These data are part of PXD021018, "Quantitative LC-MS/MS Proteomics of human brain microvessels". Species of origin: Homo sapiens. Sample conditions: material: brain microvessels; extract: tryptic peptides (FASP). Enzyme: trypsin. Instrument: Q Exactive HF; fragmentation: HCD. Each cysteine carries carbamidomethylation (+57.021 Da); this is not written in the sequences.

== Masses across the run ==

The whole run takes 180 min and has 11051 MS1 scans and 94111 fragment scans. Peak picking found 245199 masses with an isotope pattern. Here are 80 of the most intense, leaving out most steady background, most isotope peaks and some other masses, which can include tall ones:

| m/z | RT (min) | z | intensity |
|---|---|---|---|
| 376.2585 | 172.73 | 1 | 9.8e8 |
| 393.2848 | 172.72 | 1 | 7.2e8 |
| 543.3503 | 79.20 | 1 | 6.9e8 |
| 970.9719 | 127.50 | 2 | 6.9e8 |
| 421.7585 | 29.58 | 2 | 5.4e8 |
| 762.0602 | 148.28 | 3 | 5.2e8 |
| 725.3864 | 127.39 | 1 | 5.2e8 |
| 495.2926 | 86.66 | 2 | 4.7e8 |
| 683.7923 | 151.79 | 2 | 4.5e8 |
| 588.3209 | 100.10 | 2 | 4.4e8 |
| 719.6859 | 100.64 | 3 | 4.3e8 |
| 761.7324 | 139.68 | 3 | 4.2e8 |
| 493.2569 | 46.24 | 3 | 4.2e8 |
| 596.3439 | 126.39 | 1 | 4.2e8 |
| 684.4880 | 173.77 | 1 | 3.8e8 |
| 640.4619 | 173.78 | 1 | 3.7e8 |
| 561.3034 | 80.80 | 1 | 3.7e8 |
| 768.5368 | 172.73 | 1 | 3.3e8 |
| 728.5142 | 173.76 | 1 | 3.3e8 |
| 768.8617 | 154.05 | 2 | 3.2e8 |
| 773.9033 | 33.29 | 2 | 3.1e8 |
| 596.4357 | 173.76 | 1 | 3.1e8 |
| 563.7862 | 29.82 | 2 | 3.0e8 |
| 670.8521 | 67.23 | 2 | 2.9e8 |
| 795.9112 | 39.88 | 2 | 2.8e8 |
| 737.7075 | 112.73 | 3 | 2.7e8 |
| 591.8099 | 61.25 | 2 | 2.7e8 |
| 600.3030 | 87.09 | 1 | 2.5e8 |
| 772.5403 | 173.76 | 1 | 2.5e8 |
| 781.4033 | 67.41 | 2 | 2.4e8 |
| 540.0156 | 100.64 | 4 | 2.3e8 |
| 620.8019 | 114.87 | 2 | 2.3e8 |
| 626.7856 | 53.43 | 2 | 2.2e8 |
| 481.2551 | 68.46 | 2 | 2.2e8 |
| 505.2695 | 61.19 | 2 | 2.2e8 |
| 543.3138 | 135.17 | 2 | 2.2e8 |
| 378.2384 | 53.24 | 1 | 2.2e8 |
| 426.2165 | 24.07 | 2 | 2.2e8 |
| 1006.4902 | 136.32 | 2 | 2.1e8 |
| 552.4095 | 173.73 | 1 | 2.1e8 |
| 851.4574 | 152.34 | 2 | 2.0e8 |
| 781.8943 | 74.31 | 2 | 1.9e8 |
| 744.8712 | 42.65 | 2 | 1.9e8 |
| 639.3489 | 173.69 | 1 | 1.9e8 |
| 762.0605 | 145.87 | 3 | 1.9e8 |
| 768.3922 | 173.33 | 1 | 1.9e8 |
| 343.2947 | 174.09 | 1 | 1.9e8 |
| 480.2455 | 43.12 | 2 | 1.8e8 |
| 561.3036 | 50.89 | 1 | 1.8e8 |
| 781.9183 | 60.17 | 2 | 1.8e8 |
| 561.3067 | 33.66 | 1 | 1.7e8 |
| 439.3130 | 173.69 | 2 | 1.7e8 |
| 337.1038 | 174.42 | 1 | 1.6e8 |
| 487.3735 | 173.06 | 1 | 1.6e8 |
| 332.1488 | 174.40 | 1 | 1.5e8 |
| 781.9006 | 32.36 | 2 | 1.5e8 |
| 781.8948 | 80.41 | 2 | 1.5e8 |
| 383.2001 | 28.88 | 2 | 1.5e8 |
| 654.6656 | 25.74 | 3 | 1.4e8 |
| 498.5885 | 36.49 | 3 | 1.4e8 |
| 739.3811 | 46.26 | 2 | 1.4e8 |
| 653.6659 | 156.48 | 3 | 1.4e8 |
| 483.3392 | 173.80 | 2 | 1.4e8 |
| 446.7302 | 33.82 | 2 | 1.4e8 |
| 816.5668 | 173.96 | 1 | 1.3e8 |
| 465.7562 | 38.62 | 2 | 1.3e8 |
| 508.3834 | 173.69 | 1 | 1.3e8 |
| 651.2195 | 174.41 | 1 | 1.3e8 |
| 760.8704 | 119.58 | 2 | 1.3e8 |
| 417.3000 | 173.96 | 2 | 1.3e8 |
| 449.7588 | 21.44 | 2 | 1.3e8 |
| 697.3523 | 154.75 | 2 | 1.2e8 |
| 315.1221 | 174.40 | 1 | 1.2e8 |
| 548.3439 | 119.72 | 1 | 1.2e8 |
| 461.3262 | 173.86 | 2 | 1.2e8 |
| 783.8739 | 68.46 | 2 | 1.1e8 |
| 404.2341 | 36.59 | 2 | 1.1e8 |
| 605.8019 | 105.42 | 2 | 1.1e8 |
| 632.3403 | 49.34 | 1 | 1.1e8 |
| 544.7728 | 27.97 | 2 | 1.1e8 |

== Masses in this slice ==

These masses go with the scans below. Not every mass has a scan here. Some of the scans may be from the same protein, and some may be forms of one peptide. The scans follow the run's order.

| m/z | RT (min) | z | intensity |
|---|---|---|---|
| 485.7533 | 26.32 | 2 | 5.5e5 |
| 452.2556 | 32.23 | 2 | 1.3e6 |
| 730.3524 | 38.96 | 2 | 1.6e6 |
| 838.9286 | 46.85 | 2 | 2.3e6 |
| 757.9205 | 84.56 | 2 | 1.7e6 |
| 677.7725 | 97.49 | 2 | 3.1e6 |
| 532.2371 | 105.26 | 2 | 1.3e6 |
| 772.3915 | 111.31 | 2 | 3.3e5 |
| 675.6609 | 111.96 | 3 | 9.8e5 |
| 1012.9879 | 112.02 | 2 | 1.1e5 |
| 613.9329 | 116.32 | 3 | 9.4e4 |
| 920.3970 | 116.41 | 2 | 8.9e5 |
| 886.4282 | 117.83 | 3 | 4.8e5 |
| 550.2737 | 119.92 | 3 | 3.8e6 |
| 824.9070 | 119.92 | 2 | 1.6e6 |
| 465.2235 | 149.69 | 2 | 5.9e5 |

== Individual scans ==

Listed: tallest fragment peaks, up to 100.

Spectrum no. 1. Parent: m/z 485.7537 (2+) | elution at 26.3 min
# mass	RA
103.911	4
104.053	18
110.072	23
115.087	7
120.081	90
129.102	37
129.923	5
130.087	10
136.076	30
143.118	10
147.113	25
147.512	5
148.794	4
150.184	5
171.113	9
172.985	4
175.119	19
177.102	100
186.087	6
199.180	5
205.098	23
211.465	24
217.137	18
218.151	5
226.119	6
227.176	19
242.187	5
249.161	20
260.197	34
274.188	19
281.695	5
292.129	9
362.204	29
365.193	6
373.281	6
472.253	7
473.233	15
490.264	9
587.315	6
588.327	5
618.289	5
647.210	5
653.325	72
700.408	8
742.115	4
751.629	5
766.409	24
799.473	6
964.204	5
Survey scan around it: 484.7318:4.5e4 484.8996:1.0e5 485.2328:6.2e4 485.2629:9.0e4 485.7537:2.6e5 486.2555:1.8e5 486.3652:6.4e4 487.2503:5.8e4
Peak identities:
* 177.102 = a2+
* 120.081 = immonium F
* 653.325 = y6+
* 129.102 = y1-H2O+
* 136.076 = immonium Y
* 362.204 = y4+
* 147.113 = y1+
* 766.409 = y7+
* 205.098 = b2+
* 473.233 = y5-NH3+
* 130.087 = y1-NH3+
* 292.129 = internal YQ
* 490.264 = y5+
* 472.253 = y5-H2O+
* 186.087 = internal QG
* 218.151 = y2+
Best match: GFIYQGSAK
Estimated probability: 99%
Source protein: Protein-glutamine gamma-glutamyltransferase 2 (TGM2, P21980)

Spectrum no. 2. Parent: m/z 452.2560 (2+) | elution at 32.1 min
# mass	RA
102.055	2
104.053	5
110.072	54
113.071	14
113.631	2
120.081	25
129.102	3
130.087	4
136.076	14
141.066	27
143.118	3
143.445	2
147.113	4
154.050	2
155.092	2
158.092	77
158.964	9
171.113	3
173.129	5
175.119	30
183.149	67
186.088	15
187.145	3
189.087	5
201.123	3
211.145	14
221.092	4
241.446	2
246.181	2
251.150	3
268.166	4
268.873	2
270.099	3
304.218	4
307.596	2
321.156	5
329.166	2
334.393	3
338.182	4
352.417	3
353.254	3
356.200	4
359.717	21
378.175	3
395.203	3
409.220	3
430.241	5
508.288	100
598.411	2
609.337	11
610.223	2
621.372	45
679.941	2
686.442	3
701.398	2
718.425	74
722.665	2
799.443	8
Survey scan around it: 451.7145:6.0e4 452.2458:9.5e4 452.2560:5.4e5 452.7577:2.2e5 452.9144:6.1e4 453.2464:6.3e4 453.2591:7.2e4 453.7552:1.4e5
Peak identities:
* 508.288 = y4+
* 158.092 = a2+
* 718.425 = y6+
* 183.149 = internal PI-CO
* 621.372 = y5+
* 175.119 = y1+
* 359.717 = y6++
* 186.088 = b2+
* 136.076 = immonium Y
* 211.145 = internal PI
* 321.156 = y2-NH3+
* 268.166 = internal PIG
* 338.182 = y2+
* 143.118 = internal IG-CO
* 171.113 = internal IG
* 701.398 = y6-NH3+
Best match: NAPIGLYR
Estimated probability: 98%
Source protein: Protein-glutamine gamma-glutamyltransferase 2 (TGM2, P21980)

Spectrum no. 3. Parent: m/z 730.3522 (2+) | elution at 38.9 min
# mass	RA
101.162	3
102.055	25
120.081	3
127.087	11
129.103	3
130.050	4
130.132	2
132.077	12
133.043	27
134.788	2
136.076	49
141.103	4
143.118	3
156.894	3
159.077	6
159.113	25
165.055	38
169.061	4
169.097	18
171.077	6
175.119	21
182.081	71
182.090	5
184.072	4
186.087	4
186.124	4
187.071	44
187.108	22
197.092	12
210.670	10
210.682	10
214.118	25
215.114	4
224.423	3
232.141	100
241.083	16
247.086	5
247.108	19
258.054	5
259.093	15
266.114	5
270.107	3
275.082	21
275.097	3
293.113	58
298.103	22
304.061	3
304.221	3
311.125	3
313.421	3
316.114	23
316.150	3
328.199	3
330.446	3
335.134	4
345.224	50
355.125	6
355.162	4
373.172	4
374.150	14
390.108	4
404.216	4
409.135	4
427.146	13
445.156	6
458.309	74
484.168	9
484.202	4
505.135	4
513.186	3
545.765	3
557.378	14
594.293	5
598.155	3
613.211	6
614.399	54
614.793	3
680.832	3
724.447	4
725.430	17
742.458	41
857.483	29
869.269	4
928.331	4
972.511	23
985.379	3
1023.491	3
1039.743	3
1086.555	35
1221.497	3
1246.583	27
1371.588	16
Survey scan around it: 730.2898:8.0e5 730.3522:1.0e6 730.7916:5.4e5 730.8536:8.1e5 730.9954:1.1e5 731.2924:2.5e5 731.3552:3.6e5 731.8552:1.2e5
Peak identities:
* 232.141 = y2+
* 458.309 = y4+
* 614.399 = y6+
* 345.224 = y3+
* 742.458 = y7+
* 1086.555 = y10+
* 857.483 = y8+
* 1246.583 = y11+
* 133.043 = immonium C(cam)
* 214.118 = b2+
* 972.511 = y9+
* 275.082 = internal NC
* 175.119 = y1+
* 725.430 = y7-NH3+
* 374.150 = b3+
* 557.378 = y5+
* 197.092 = b2-NH3+
* 247.086 = internal NC-CO
* 186.087 = internal QG
* 505.135 = internal CNDD
* 390.108 = internal CND
* 215.114 = y2-NH3+
* 186.124 = a2+
* 614.793 = y11-H2O++
* 328.199 = y3-NH3+
Best match: VNCNDDQGVLLGR
Estimated probability: 99%
Source protein: Protein-glutamine gamma-glutamyltransferase 2 (TGM2, P21980)

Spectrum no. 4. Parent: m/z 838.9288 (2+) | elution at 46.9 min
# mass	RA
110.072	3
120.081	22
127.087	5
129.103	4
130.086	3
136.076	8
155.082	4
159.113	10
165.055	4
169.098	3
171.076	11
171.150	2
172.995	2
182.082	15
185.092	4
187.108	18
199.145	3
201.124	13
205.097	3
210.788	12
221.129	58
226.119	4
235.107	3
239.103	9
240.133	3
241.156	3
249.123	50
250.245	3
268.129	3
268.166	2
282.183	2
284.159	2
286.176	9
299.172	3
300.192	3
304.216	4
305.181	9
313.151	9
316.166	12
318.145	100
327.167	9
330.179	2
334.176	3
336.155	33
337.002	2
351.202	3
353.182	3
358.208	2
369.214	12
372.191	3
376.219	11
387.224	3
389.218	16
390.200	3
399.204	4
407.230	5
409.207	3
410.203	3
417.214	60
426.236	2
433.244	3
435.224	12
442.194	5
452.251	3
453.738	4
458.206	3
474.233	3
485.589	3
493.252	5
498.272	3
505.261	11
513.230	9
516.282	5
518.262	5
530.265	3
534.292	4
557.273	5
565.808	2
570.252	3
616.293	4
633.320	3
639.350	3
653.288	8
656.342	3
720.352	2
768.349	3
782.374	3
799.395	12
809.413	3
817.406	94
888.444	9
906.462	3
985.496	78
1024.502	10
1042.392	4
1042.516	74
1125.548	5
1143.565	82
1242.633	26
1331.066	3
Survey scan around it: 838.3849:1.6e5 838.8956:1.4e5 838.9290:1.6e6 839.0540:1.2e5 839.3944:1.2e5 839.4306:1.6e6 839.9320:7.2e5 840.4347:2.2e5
Peak identities:
* 318.145 = b3-H2O+
* 817.406 = y8+
* 1143.565 = y12+
* 985.496 = y10+
* 1042.516 = y11+
* 417.214 = b4-H2O+
* 221.129 = a2+
* 249.123 = b2+
* 336.155 = b3+
* 1242.633 = y13+
* 120.081 = immonium F
* 187.108 = internal SV
* 201.124 = internal VT
* 316.166 = internal FSV-H2O
* 435.224 = b4+
* 799.395 = y8-H2O+
* 376.219 = y4+
* 505.261 = y5+
* 159.113 = internal SV-CO
* 1024.502 = y11-H2O+
* 327.167 = internal TGPA
* 286.176 = internal SVV
* 513.230 = internal PSQEA
* 888.444 = y9+
* 305.181 = y3+
* 313.151 = internal PSQ
* 442.194 = internal PSQE
* 516.282 = b5-H2O+
* 493.252 = y10++
* 1125.548 = y12-H2O+
* 407.230 = a4+
* 127.087 = internal GP-CO
* 534.292 = b5+
* 185.092 = internal PS
* 155.082 = internal GP
* 616.293 = y6-NH3+
* 226.119 = internal GPA
* 129.103 = y1-H2O+
* 130.086 = y1-NH3+
* 387.224 = internal SVVT
* 235.107 = internal FS
* 334.176 = internal FSV
* 353.182 = internal PAPS
* 570.252 = internal PSQEAG
* 169.098 = internal PA
* 300.192 = internal VVT
* 433.244 = internal FSVV
* 409.207 = y8++
* 199.145 = internal VV
* 633.320 = y6+
* 268.166 = internal SVV-H2O
* 358.208 = y4-H2O+
* 720.352 = y7+
* 282.183 = internal VVT-H2O
* 171.150 = internal VV-CO
Best match: TFSVVTGPAPSQEAGTK
Estimated probability: 99%
Source protein: Protein-glutamine gamma-glutamyltransferase 2 (TGM2, P21980)

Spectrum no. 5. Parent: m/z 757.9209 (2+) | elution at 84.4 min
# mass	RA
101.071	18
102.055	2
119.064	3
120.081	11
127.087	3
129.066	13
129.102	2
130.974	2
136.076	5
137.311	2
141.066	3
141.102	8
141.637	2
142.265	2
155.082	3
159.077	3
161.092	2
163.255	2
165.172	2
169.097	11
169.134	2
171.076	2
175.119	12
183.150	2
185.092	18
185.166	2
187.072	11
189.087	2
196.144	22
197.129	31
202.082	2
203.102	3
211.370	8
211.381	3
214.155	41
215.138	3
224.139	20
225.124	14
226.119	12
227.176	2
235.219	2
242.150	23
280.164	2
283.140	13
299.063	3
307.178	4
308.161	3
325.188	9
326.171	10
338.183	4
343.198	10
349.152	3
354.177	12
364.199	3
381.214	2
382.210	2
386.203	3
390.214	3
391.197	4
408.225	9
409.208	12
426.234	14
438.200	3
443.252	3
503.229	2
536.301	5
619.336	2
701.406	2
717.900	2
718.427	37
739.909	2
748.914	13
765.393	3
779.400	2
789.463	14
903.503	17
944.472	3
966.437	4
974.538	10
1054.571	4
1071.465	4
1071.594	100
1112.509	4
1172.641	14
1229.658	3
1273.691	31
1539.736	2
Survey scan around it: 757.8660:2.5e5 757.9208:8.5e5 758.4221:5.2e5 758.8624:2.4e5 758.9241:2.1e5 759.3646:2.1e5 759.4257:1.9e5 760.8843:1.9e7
Compared with scan 2, the neutral mass is about 611.33 Da heavier. Shared peaks include scan 2's y1+, y2+ and y6+.
Peak identities:
* 1071.594 = y10+
* 214.155 = a2+
* 718.427 = y6+
* 1273.691 = y12+
* 197.129 = internal LT-H2O
* 242.150 = b2+
* 224.139 = b2-H2O+
* 185.092 = internal TT-H2O
* 101.071 = a1+
* 903.503 = y8+
* 1172.641 = y11+
* 426.234 = b4-H2O+
* 789.463 = y7+
* 225.124 = b2-NH3+
* 748.914 = prec-H2O++
* 283.140 = internal PAN
* 354.177 = internal PANA
* 175.119 = y1+
* 169.097 = internal PA
* 974.538 = y9+
* 343.198 = b3+
* 326.171 = b3-NH3+
* 325.188 = b3-H2O+
* 141.102 = internal PA-CO
* 536.301 = y10++
* 136.076 = immonium Y
* 1054.571 = y10-NH3+
* 338.183 = y2+
* 203.102 = internal TT
* 215.138 = internal LT
* 779.400 = b8-H2O+
Best match: QLTTPANAPIGLYR
Estimated probability: 99%
Source protein: Protein-glutamine gamma-glutamyltransferase 2 (TGM2, P21980)

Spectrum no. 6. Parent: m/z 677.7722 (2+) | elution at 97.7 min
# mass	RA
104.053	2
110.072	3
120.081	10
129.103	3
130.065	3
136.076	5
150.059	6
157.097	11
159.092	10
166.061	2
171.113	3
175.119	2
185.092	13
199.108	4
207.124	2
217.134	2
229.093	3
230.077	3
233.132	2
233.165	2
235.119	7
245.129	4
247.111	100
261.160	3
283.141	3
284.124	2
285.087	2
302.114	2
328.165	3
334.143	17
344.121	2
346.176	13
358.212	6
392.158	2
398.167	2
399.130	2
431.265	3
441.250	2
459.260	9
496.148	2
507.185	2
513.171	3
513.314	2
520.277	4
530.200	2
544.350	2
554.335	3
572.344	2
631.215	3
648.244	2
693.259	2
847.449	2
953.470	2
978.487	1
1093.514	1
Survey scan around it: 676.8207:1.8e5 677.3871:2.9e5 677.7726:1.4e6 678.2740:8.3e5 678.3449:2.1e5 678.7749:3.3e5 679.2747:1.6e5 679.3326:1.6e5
Peak identities:
* 247.111 = y2+
* 334.143 = y3+
* 185.092 = internal SP
* 157.097 = internal GV
* 159.092 = immonium W
* 150.059 = y1+
* 136.076 = immonium Y
* 513.171 = b4-NH3+
* 129.103 = internal GV-CO
* 229.093 = internal NN
* 230.077 = internal DN
* 104.053 = immonium M
* 302.114 = b2+
* 344.121 = internal DNN
* 530.200 = b4+
* 507.185 = internal DNNY
* 392.158 = internal NNY
* 399.130 = b3-NH3+
* 693.259 = b5+
Best match: WDNNYGDGVSPM
Estimated probability: 99%
Source protein: Protein-glutamine gamma-glutamyltransferase 2 (TGM2, P21980)

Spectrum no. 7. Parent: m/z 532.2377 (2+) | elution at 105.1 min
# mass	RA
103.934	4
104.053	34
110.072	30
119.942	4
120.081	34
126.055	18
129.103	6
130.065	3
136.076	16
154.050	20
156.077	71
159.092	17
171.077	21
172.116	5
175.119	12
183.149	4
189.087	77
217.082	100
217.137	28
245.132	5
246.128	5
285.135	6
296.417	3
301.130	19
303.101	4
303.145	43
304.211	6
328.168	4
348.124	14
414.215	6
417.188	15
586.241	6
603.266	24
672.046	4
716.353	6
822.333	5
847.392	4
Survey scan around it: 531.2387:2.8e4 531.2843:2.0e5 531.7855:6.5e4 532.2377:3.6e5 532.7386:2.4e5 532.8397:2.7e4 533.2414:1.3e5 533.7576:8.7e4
Peak identities:
* 217.082 = b2+
* 189.087 = a2+
* 156.077 = y1+
* 303.145 = y2+
* 104.053 = immonium M
* 120.081 = immonium F
* 110.072 = immonium H
* 217.137 = internal MI-CO
* 603.266 = y4+
* 301.130 = internal WN
* 159.092 = immonium W
* 417.188 = y3+
* 348.124 = b3+
* 586.241 = y4-NH3+
* 414.215 = internal IWN
* 285.135 = y2-H2O+
* 716.353 = y5+
* 245.132 = internal MI
* 847.392 = y6+
Best match: SEMIWNFH
Estimated probability: 99%
Source protein: Protein-glutamine gamma-glutamyltransferase 2 (TGM2, P21980)

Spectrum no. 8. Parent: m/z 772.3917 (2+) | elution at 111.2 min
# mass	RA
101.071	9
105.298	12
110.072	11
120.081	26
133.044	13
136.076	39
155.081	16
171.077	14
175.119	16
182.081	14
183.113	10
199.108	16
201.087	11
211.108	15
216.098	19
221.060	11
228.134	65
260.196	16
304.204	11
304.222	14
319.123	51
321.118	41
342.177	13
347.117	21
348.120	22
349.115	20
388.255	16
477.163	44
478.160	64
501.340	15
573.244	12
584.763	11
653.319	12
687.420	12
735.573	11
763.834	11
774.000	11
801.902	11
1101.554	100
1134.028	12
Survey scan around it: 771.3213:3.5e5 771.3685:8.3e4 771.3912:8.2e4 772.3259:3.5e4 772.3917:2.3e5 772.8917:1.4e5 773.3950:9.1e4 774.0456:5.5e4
Peak identities:
* 1101.554 = y9+
* 228.134 = b2+
* 260.196 = y2+
* 388.255 = y3+
* 501.340 = y4+
* 211.108 = b2-NH3+
* 342.177 = b3+
* 687.420 = y5+
* 101.071 = immonium Q
Best match: LNNTPDSDWLQLK
Estimated probability: 99%
Source protein: Zinc transporter ZIP10 (SLC39A10, Q9ULF5)

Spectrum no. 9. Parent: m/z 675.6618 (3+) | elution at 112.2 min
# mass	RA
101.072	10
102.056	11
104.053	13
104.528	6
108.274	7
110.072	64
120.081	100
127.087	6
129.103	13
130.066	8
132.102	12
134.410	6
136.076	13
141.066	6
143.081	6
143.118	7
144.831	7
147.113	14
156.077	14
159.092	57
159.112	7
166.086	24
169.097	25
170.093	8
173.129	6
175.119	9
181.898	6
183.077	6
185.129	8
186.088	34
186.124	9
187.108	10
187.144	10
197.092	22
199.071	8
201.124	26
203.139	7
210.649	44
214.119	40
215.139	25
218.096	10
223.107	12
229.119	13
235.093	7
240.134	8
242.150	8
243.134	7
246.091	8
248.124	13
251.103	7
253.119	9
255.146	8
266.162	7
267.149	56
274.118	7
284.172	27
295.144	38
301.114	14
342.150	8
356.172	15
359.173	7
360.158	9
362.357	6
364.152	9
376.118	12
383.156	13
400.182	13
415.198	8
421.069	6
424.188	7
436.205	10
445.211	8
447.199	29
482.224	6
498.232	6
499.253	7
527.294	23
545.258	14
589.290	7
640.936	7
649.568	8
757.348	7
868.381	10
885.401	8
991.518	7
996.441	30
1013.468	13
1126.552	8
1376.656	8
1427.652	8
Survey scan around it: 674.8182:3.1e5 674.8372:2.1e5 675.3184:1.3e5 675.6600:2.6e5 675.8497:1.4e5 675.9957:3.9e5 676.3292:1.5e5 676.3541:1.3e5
Peak identities:
* 110.072 = immonium H
* 159.092 = immonium W
* 267.149 = b3-H2O+
* 214.119 = b2+
* 996.441 = y9-NH3+
* 284.172 = y2+
* 527.294 = y5+
* 197.092 = b2-NH3+
* 301.114 = internal NAD
* 147.113 = y1+
* 400.182 = b4+
* 383.156 = b4-NH3+
* 1013.468 = y9+
* 129.103 = y1-H2O+
* 101.072 = immonium Q
* 868.381 = y8-NH3+
* 186.124 = a2+
* 1126.552 = y10+
* 1427.652 = y12+
* 415.198 = internal DWI
* 885.401 = y8+
* 255.146 = y5-H2O++
* 266.162 = y2-H2O+
* 757.348 = y7+
* 499.253 = b5+
* 482.224 = b5-NH3+
* 498.232 = y9-H2O++
Best match: VNADVVDWIQQDDGSVHK
Estimated probability: 99%
Source protein: Protein-glutamine gamma-glutamyltransferase 2 (TGM2, P21980)

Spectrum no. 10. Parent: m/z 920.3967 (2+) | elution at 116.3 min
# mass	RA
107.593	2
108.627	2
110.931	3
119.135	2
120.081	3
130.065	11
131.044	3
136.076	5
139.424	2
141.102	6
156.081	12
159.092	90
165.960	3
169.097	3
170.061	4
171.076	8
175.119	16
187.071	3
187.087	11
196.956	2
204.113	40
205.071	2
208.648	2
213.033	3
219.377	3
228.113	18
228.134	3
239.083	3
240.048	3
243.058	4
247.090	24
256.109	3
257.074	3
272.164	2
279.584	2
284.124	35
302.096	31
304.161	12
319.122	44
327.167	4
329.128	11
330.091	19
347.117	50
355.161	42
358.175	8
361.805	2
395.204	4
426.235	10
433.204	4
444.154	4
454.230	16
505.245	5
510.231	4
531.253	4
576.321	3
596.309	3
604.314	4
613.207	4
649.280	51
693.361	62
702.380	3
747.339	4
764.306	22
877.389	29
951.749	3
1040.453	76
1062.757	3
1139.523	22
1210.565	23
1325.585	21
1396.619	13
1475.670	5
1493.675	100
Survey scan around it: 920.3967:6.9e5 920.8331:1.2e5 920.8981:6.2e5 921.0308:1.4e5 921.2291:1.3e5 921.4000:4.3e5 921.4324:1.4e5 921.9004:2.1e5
Peak identities:
* 1493.675 = y13+
* 159.092 = immonium W
* 1040.453 = y8+
* 649.280 = y5+
* 347.117 = b2+
* 319.122 = a2+
* 355.161 = internal PADA
* 284.124 = internal PAD
* 877.389 = y7+
* 1210.565 = y10+
* 1139.523 = y9+
* 764.306 = y6+
* 1325.585 = y11+
* 175.119 = y1+
* 454.230 = internal PADAV
* 1396.619 = y12+
* 304.161 = y2+
* 329.128 = internal CPA
* 141.102 = internal PA-CO
* 136.076 = immonium Y
* 1475.670 = y13-H2O+
* 747.339 = y13++
* 444.154 = internal CPAD
* 433.204 = y3+
* 169.097 = internal PA
* 187.071 = internal AD
Best match: WCPADAVYLDSEEER
Estimated probability: 99%
Source protein: Protein-glutamine gamma-glutamyltransferase 2 (TGM2, P21980)

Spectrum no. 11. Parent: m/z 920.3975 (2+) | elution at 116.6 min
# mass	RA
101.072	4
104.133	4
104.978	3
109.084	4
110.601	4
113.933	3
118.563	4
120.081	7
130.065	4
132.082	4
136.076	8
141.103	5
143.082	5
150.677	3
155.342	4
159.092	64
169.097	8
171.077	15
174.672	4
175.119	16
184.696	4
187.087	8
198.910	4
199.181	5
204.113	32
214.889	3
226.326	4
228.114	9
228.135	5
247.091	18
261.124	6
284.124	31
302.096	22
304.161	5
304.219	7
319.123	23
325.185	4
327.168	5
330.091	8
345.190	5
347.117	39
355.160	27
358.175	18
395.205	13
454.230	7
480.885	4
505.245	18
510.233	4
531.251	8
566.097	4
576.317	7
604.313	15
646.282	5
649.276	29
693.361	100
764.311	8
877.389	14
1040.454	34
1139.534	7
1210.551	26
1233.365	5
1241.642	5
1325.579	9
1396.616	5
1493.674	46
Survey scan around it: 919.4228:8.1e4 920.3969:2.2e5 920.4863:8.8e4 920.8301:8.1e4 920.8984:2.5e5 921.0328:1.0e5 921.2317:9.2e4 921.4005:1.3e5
The same precursor as scan 10 and at about the same time. Recurring here: scan 10's y6+, y7+, y8+, y9+, y10+, y11+, y12+ and y13+.
Peak identities:
* 159.092 = immonium W
* 1493.674 = y13+
* 347.117 = b2+
* 1040.454 = y8+
* 284.124 = internal PAD
* 649.276 = y5+
* 355.160 = internal PADA
* 1210.551 = y10+
* 319.123 = a2+
* 175.119 = y1+
* 877.389 = y7+
* 1325.579 = y11+
* 136.076 = immonium Y
* 764.311 = y6+
* 1139.534 = y9+
* 454.230 = internal PADAV
* 1396.616 = y12+
* 304.161 = y2+
Best match: WCPADAVYLDSEEER
Estimated probability: 99%
Source protein: Protein-glutamine gamma-glutamyltransferase 2 (TGM2, P21980)

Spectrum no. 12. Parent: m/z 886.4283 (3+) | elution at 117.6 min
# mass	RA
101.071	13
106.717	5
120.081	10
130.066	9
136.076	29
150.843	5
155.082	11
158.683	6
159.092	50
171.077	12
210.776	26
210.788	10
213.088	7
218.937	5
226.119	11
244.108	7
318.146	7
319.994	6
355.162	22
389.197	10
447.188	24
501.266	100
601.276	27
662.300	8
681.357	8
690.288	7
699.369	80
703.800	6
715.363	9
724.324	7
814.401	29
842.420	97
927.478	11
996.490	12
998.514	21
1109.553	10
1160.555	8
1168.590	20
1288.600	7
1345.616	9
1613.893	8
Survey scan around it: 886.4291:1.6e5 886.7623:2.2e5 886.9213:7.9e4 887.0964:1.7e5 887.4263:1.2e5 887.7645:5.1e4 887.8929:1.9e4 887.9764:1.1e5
Peak identities:
* 501.266 = y4+
* 842.420 = b7+
* 699.369 = y6+
* 159.092 = immonium W
* 136.076 = immonium Y
* 814.401 = y7+
* 601.276 = b5+
* 447.188 = internal PGYE
* 355.162 = internal PQE
* 998.514 = y9+
* 101.071 = immonium Q
* 996.490 = b9+
* 927.478 = y8+
* 155.082 = internal PG
* 226.119 = internal QP
* 1109.553 = y10-NH3+
* 389.197 = b3+
* 1345.616 = b12+
* 681.357 = y6-H2O+
* 213.088 = internal PD
* 690.288 = internal PGYEGW
* 318.146 = internal PGY
* 244.108 = internal GW
* 1288.600 = b11+
Best match: MTRPDLQPGYEGWQALDPTPQEK
Estimated probability: 99%
Source protein: Protein-glutamine gamma-glutamyltransferase 2 (TGM2, P21980)

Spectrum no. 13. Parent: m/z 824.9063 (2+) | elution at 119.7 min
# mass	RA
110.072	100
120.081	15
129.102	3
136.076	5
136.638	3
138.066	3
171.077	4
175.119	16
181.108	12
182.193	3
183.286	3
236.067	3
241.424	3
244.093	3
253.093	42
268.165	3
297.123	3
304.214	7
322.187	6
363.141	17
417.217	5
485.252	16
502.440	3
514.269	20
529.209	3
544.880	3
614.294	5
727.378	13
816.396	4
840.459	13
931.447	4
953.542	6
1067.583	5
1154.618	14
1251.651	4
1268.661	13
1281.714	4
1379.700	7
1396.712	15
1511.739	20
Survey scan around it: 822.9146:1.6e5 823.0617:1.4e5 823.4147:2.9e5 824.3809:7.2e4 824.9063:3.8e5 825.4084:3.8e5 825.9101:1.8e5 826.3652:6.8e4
Peak identities:
* 110.072 = immonium H
* 253.093 = b2+
* 1511.739 = y12+
* 363.141 = b3-H2O+
* 175.119 = y1+
* 485.252 = y3+
* 1396.712 = y11+
* 120.081 = immonium F
* 1154.618 = y9+
* 1268.661 = y10+
* 840.459 = y6+
* 727.378 = y5+
* 1379.700 = y11-NH3+
* 322.187 = y2+
* 953.542 = y7+
* 136.076 = immonium Y
* 614.294 = y4+
* 1067.583 = y8+
* 1251.651 = y10-NH3+
* 816.396 = prec-NH3++
* 244.093 = internal DQ
Best match: HDQNSNLLIEYFR
Estimated probability: 99%
Source protein: Protein-glutamine gamma-glutamyltransferase 2 (TGM2, P21980)

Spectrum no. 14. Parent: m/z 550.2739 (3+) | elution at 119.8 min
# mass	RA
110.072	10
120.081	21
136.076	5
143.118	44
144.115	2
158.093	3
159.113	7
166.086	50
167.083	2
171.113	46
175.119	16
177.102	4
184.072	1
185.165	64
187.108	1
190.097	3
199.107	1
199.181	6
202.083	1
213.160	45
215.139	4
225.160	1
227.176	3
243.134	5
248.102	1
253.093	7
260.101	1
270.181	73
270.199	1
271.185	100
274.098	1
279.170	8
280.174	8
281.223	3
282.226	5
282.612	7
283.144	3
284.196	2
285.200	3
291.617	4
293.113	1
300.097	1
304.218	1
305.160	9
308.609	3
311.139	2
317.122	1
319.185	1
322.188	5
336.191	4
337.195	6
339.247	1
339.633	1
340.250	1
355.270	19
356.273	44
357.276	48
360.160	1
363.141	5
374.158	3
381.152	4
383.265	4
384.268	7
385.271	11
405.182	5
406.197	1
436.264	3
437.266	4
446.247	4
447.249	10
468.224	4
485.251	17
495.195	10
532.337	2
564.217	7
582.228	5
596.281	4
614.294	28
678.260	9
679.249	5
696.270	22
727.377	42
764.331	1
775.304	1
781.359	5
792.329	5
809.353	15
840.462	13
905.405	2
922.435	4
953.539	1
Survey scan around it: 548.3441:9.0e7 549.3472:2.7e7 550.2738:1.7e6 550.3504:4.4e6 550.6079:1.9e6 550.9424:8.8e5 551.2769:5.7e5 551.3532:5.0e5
The same neutral mass as scan 13, at another charge and at about the same time. Recurring here: that scan's b2+, y1+, y2+, y3+, y4+, y5+, y6+ and y7+.
Peak identities:
* 727.377 = y5+
* 614.294 = y4+
* 696.270 = b6+
* 120.081 = immonium F
* 485.251 = y3+
* 175.119 = y1+
* 809.353 = b7+
* 840.462 = y6+
* 110.072 = immonium H
* 495.195 = b4+
* 305.160 = y2-NH3+
* 678.260 = b6-H2O+
* 253.093 = b2+
* 282.612 = b5-H2O++
* 564.217 = b5-H2O+
* 363.141 = b3-H2O+
* 322.188 = y2+
* 582.228 = b5+
* 792.329 = b7-NH3+
* 136.076 = immonium Y
* 405.182 = b7++
* 679.249 = b6-NH3+
* 781.359 = a7+
* 468.224 = y3-NH3+
* 922.435 = b8+
* 381.152 = b3+
* 596.281 = y4-H2O+
* 291.617 = b5++
* 158.093 = y1-NH3+
* 905.405 = b8-NH3+
* 339.633 = b6-H2O++
* 953.539 = y7+
* 248.102 = b4++
* 406.197 = internal IEY
Best match: HDQNSNLLIEYFR
Estimated probability: 99%
Source protein: Protein-glutamine gamma-glutamyltransferase 2 (TGM2, P21980)

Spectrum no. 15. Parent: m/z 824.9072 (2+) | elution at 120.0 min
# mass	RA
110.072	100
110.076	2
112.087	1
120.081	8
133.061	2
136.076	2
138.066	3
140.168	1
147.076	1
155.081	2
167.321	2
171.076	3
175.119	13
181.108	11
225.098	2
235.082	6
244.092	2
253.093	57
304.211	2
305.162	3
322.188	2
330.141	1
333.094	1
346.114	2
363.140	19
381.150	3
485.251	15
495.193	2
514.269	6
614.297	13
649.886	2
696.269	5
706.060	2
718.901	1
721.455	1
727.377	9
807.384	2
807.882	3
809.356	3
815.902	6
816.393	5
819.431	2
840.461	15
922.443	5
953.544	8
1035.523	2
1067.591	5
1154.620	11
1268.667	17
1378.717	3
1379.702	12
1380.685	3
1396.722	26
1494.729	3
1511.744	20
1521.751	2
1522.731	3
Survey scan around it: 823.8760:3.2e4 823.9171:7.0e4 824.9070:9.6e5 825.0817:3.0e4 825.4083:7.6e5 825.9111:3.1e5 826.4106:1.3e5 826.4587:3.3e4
Same neutral mass as scan 14, in a different charge state and at about the same time. Shared peaks include scan 14's b8+, y1+, y2+, y3+, y4+, y5+, y6+ and y7+.
Peak identities:
* 110.072 = immonium H
* 253.093 = b2+
* 1396.722 = y11+
* 1511.744 = y12+
* 363.140 = b3-H2O+
* 1268.667 = y10+
* 840.461 = y6+
* 485.251 = y3+
* 614.297 = y4+
* 175.119 = y1+
* 1379.702 = y11-NH3+
* 1154.620 = y9+
* 727.377 = y5+
* 953.544 = y7+
* 120.081 = immonium F
* 235.082 = b2-H2O+
* 815.902 = prec-H2O++
* 816.393 = prec-NH3++
* 696.269 = b6+
* 922.443 = b8+
* 1067.591 = y8+
* 381.150 = b3+
* 1378.717 = y11-H2O+
* 1494.729 = y12-NH3+
* 809.356 = b7+
* 305.162 = y2-NH3+
* 136.076 = immonium Y
* 244.092 = internal DQ
* 225.098 = a2+
* 495.193 = b4+
* 322.188 = y2+
* 1035.523 = b9+
* 112.087 = immonium R-NH3
* 330.141 = internal QNS
Best match: HDQNSNLLIEYFR
Estimated probability: 99%
Source protein: Protein-glutamine gamma-glutamyltransferase 2 (TGM2, P21980)

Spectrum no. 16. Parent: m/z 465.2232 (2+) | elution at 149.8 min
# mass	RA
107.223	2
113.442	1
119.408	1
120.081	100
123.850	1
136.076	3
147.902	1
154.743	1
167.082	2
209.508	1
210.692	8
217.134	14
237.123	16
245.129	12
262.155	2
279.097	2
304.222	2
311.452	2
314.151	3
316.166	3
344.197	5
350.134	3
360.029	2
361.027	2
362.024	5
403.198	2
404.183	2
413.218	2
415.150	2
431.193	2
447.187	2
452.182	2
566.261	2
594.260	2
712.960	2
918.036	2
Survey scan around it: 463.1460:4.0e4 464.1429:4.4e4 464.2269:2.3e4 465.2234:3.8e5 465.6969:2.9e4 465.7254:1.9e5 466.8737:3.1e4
Peak identities:
* 120.081 = immonium F
* 237.123 = y2+
* 217.134 = internal PF-CO
* 245.129 = internal PF
* 344.197 = internal PFV
* 136.076 = immonium Y
* 350.134 = b3+
* 316.166 = internal APF
* 431.193 = internal DAPF
* 279.097 = b2+
* 447.187 = b4+
* 566.261 = a5+
* 594.260 = b5+
Best match: YDAPFVFA
Estimated probability: 70%
Source protein: Protein-glutamine gamma-glutamyltransferase 2 (TGM2, P21980), if the peptide is right

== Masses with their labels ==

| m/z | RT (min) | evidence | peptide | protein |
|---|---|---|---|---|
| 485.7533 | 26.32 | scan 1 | GFIYQGSAK | TGM2 |
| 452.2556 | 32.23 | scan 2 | NAPIGLYR | TGM2 |
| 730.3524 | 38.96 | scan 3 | VNCNDDQGVLLGR | TGM2 |
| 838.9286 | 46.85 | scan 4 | TFSVVTGPAPSQEAGTK | TGM2 |
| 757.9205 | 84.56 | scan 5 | QLTTPANAPIGLYR | TGM2 |
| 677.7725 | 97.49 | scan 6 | WDNNYGDGVSPM | TGM2 |
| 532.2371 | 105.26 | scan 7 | SEMIWNFH | TGM2 |
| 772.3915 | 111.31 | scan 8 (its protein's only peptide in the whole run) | LNNTPDSDWLQLK | SLC39A10 (rests on one peptide) |
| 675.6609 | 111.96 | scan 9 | VNADVVDWIQQDDGSVHK | TGM2 |
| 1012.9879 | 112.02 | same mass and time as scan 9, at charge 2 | VNADVVDWIQQDDGSVHK | TGM2 |
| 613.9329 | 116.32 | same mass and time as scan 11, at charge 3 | WCPADAVYLDSEEER | TGM2 |
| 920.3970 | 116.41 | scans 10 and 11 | WCPADAVYLDSEEER | TGM2 |
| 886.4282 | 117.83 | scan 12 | MTRPDLQPGYEGWQALDPTPQEK | TGM2 |
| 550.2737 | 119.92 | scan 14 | HDQNSNLLIEYFR | TGM2 |
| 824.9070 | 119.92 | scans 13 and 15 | HDQNSNLLIEYFR | TGM2 |
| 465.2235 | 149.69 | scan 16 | YDAPFVFA (uncertain) | TGM2, if the peptide is right |

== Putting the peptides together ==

- Scans 1, 2, 3, 4, 5, 6, 7, 9, 10, 11, 12, 13, 14 and 15: 11 peptides of Protein-glutamine gamma-glutamyltransferase 2 (TGM2, P21980). These scans cover residues 58-74, 103-116, 142-156, 165-173, 228-252, 305-317, 328-335, 342-364 and 397-414 of its 687 residues. Scan 16 may belong here too.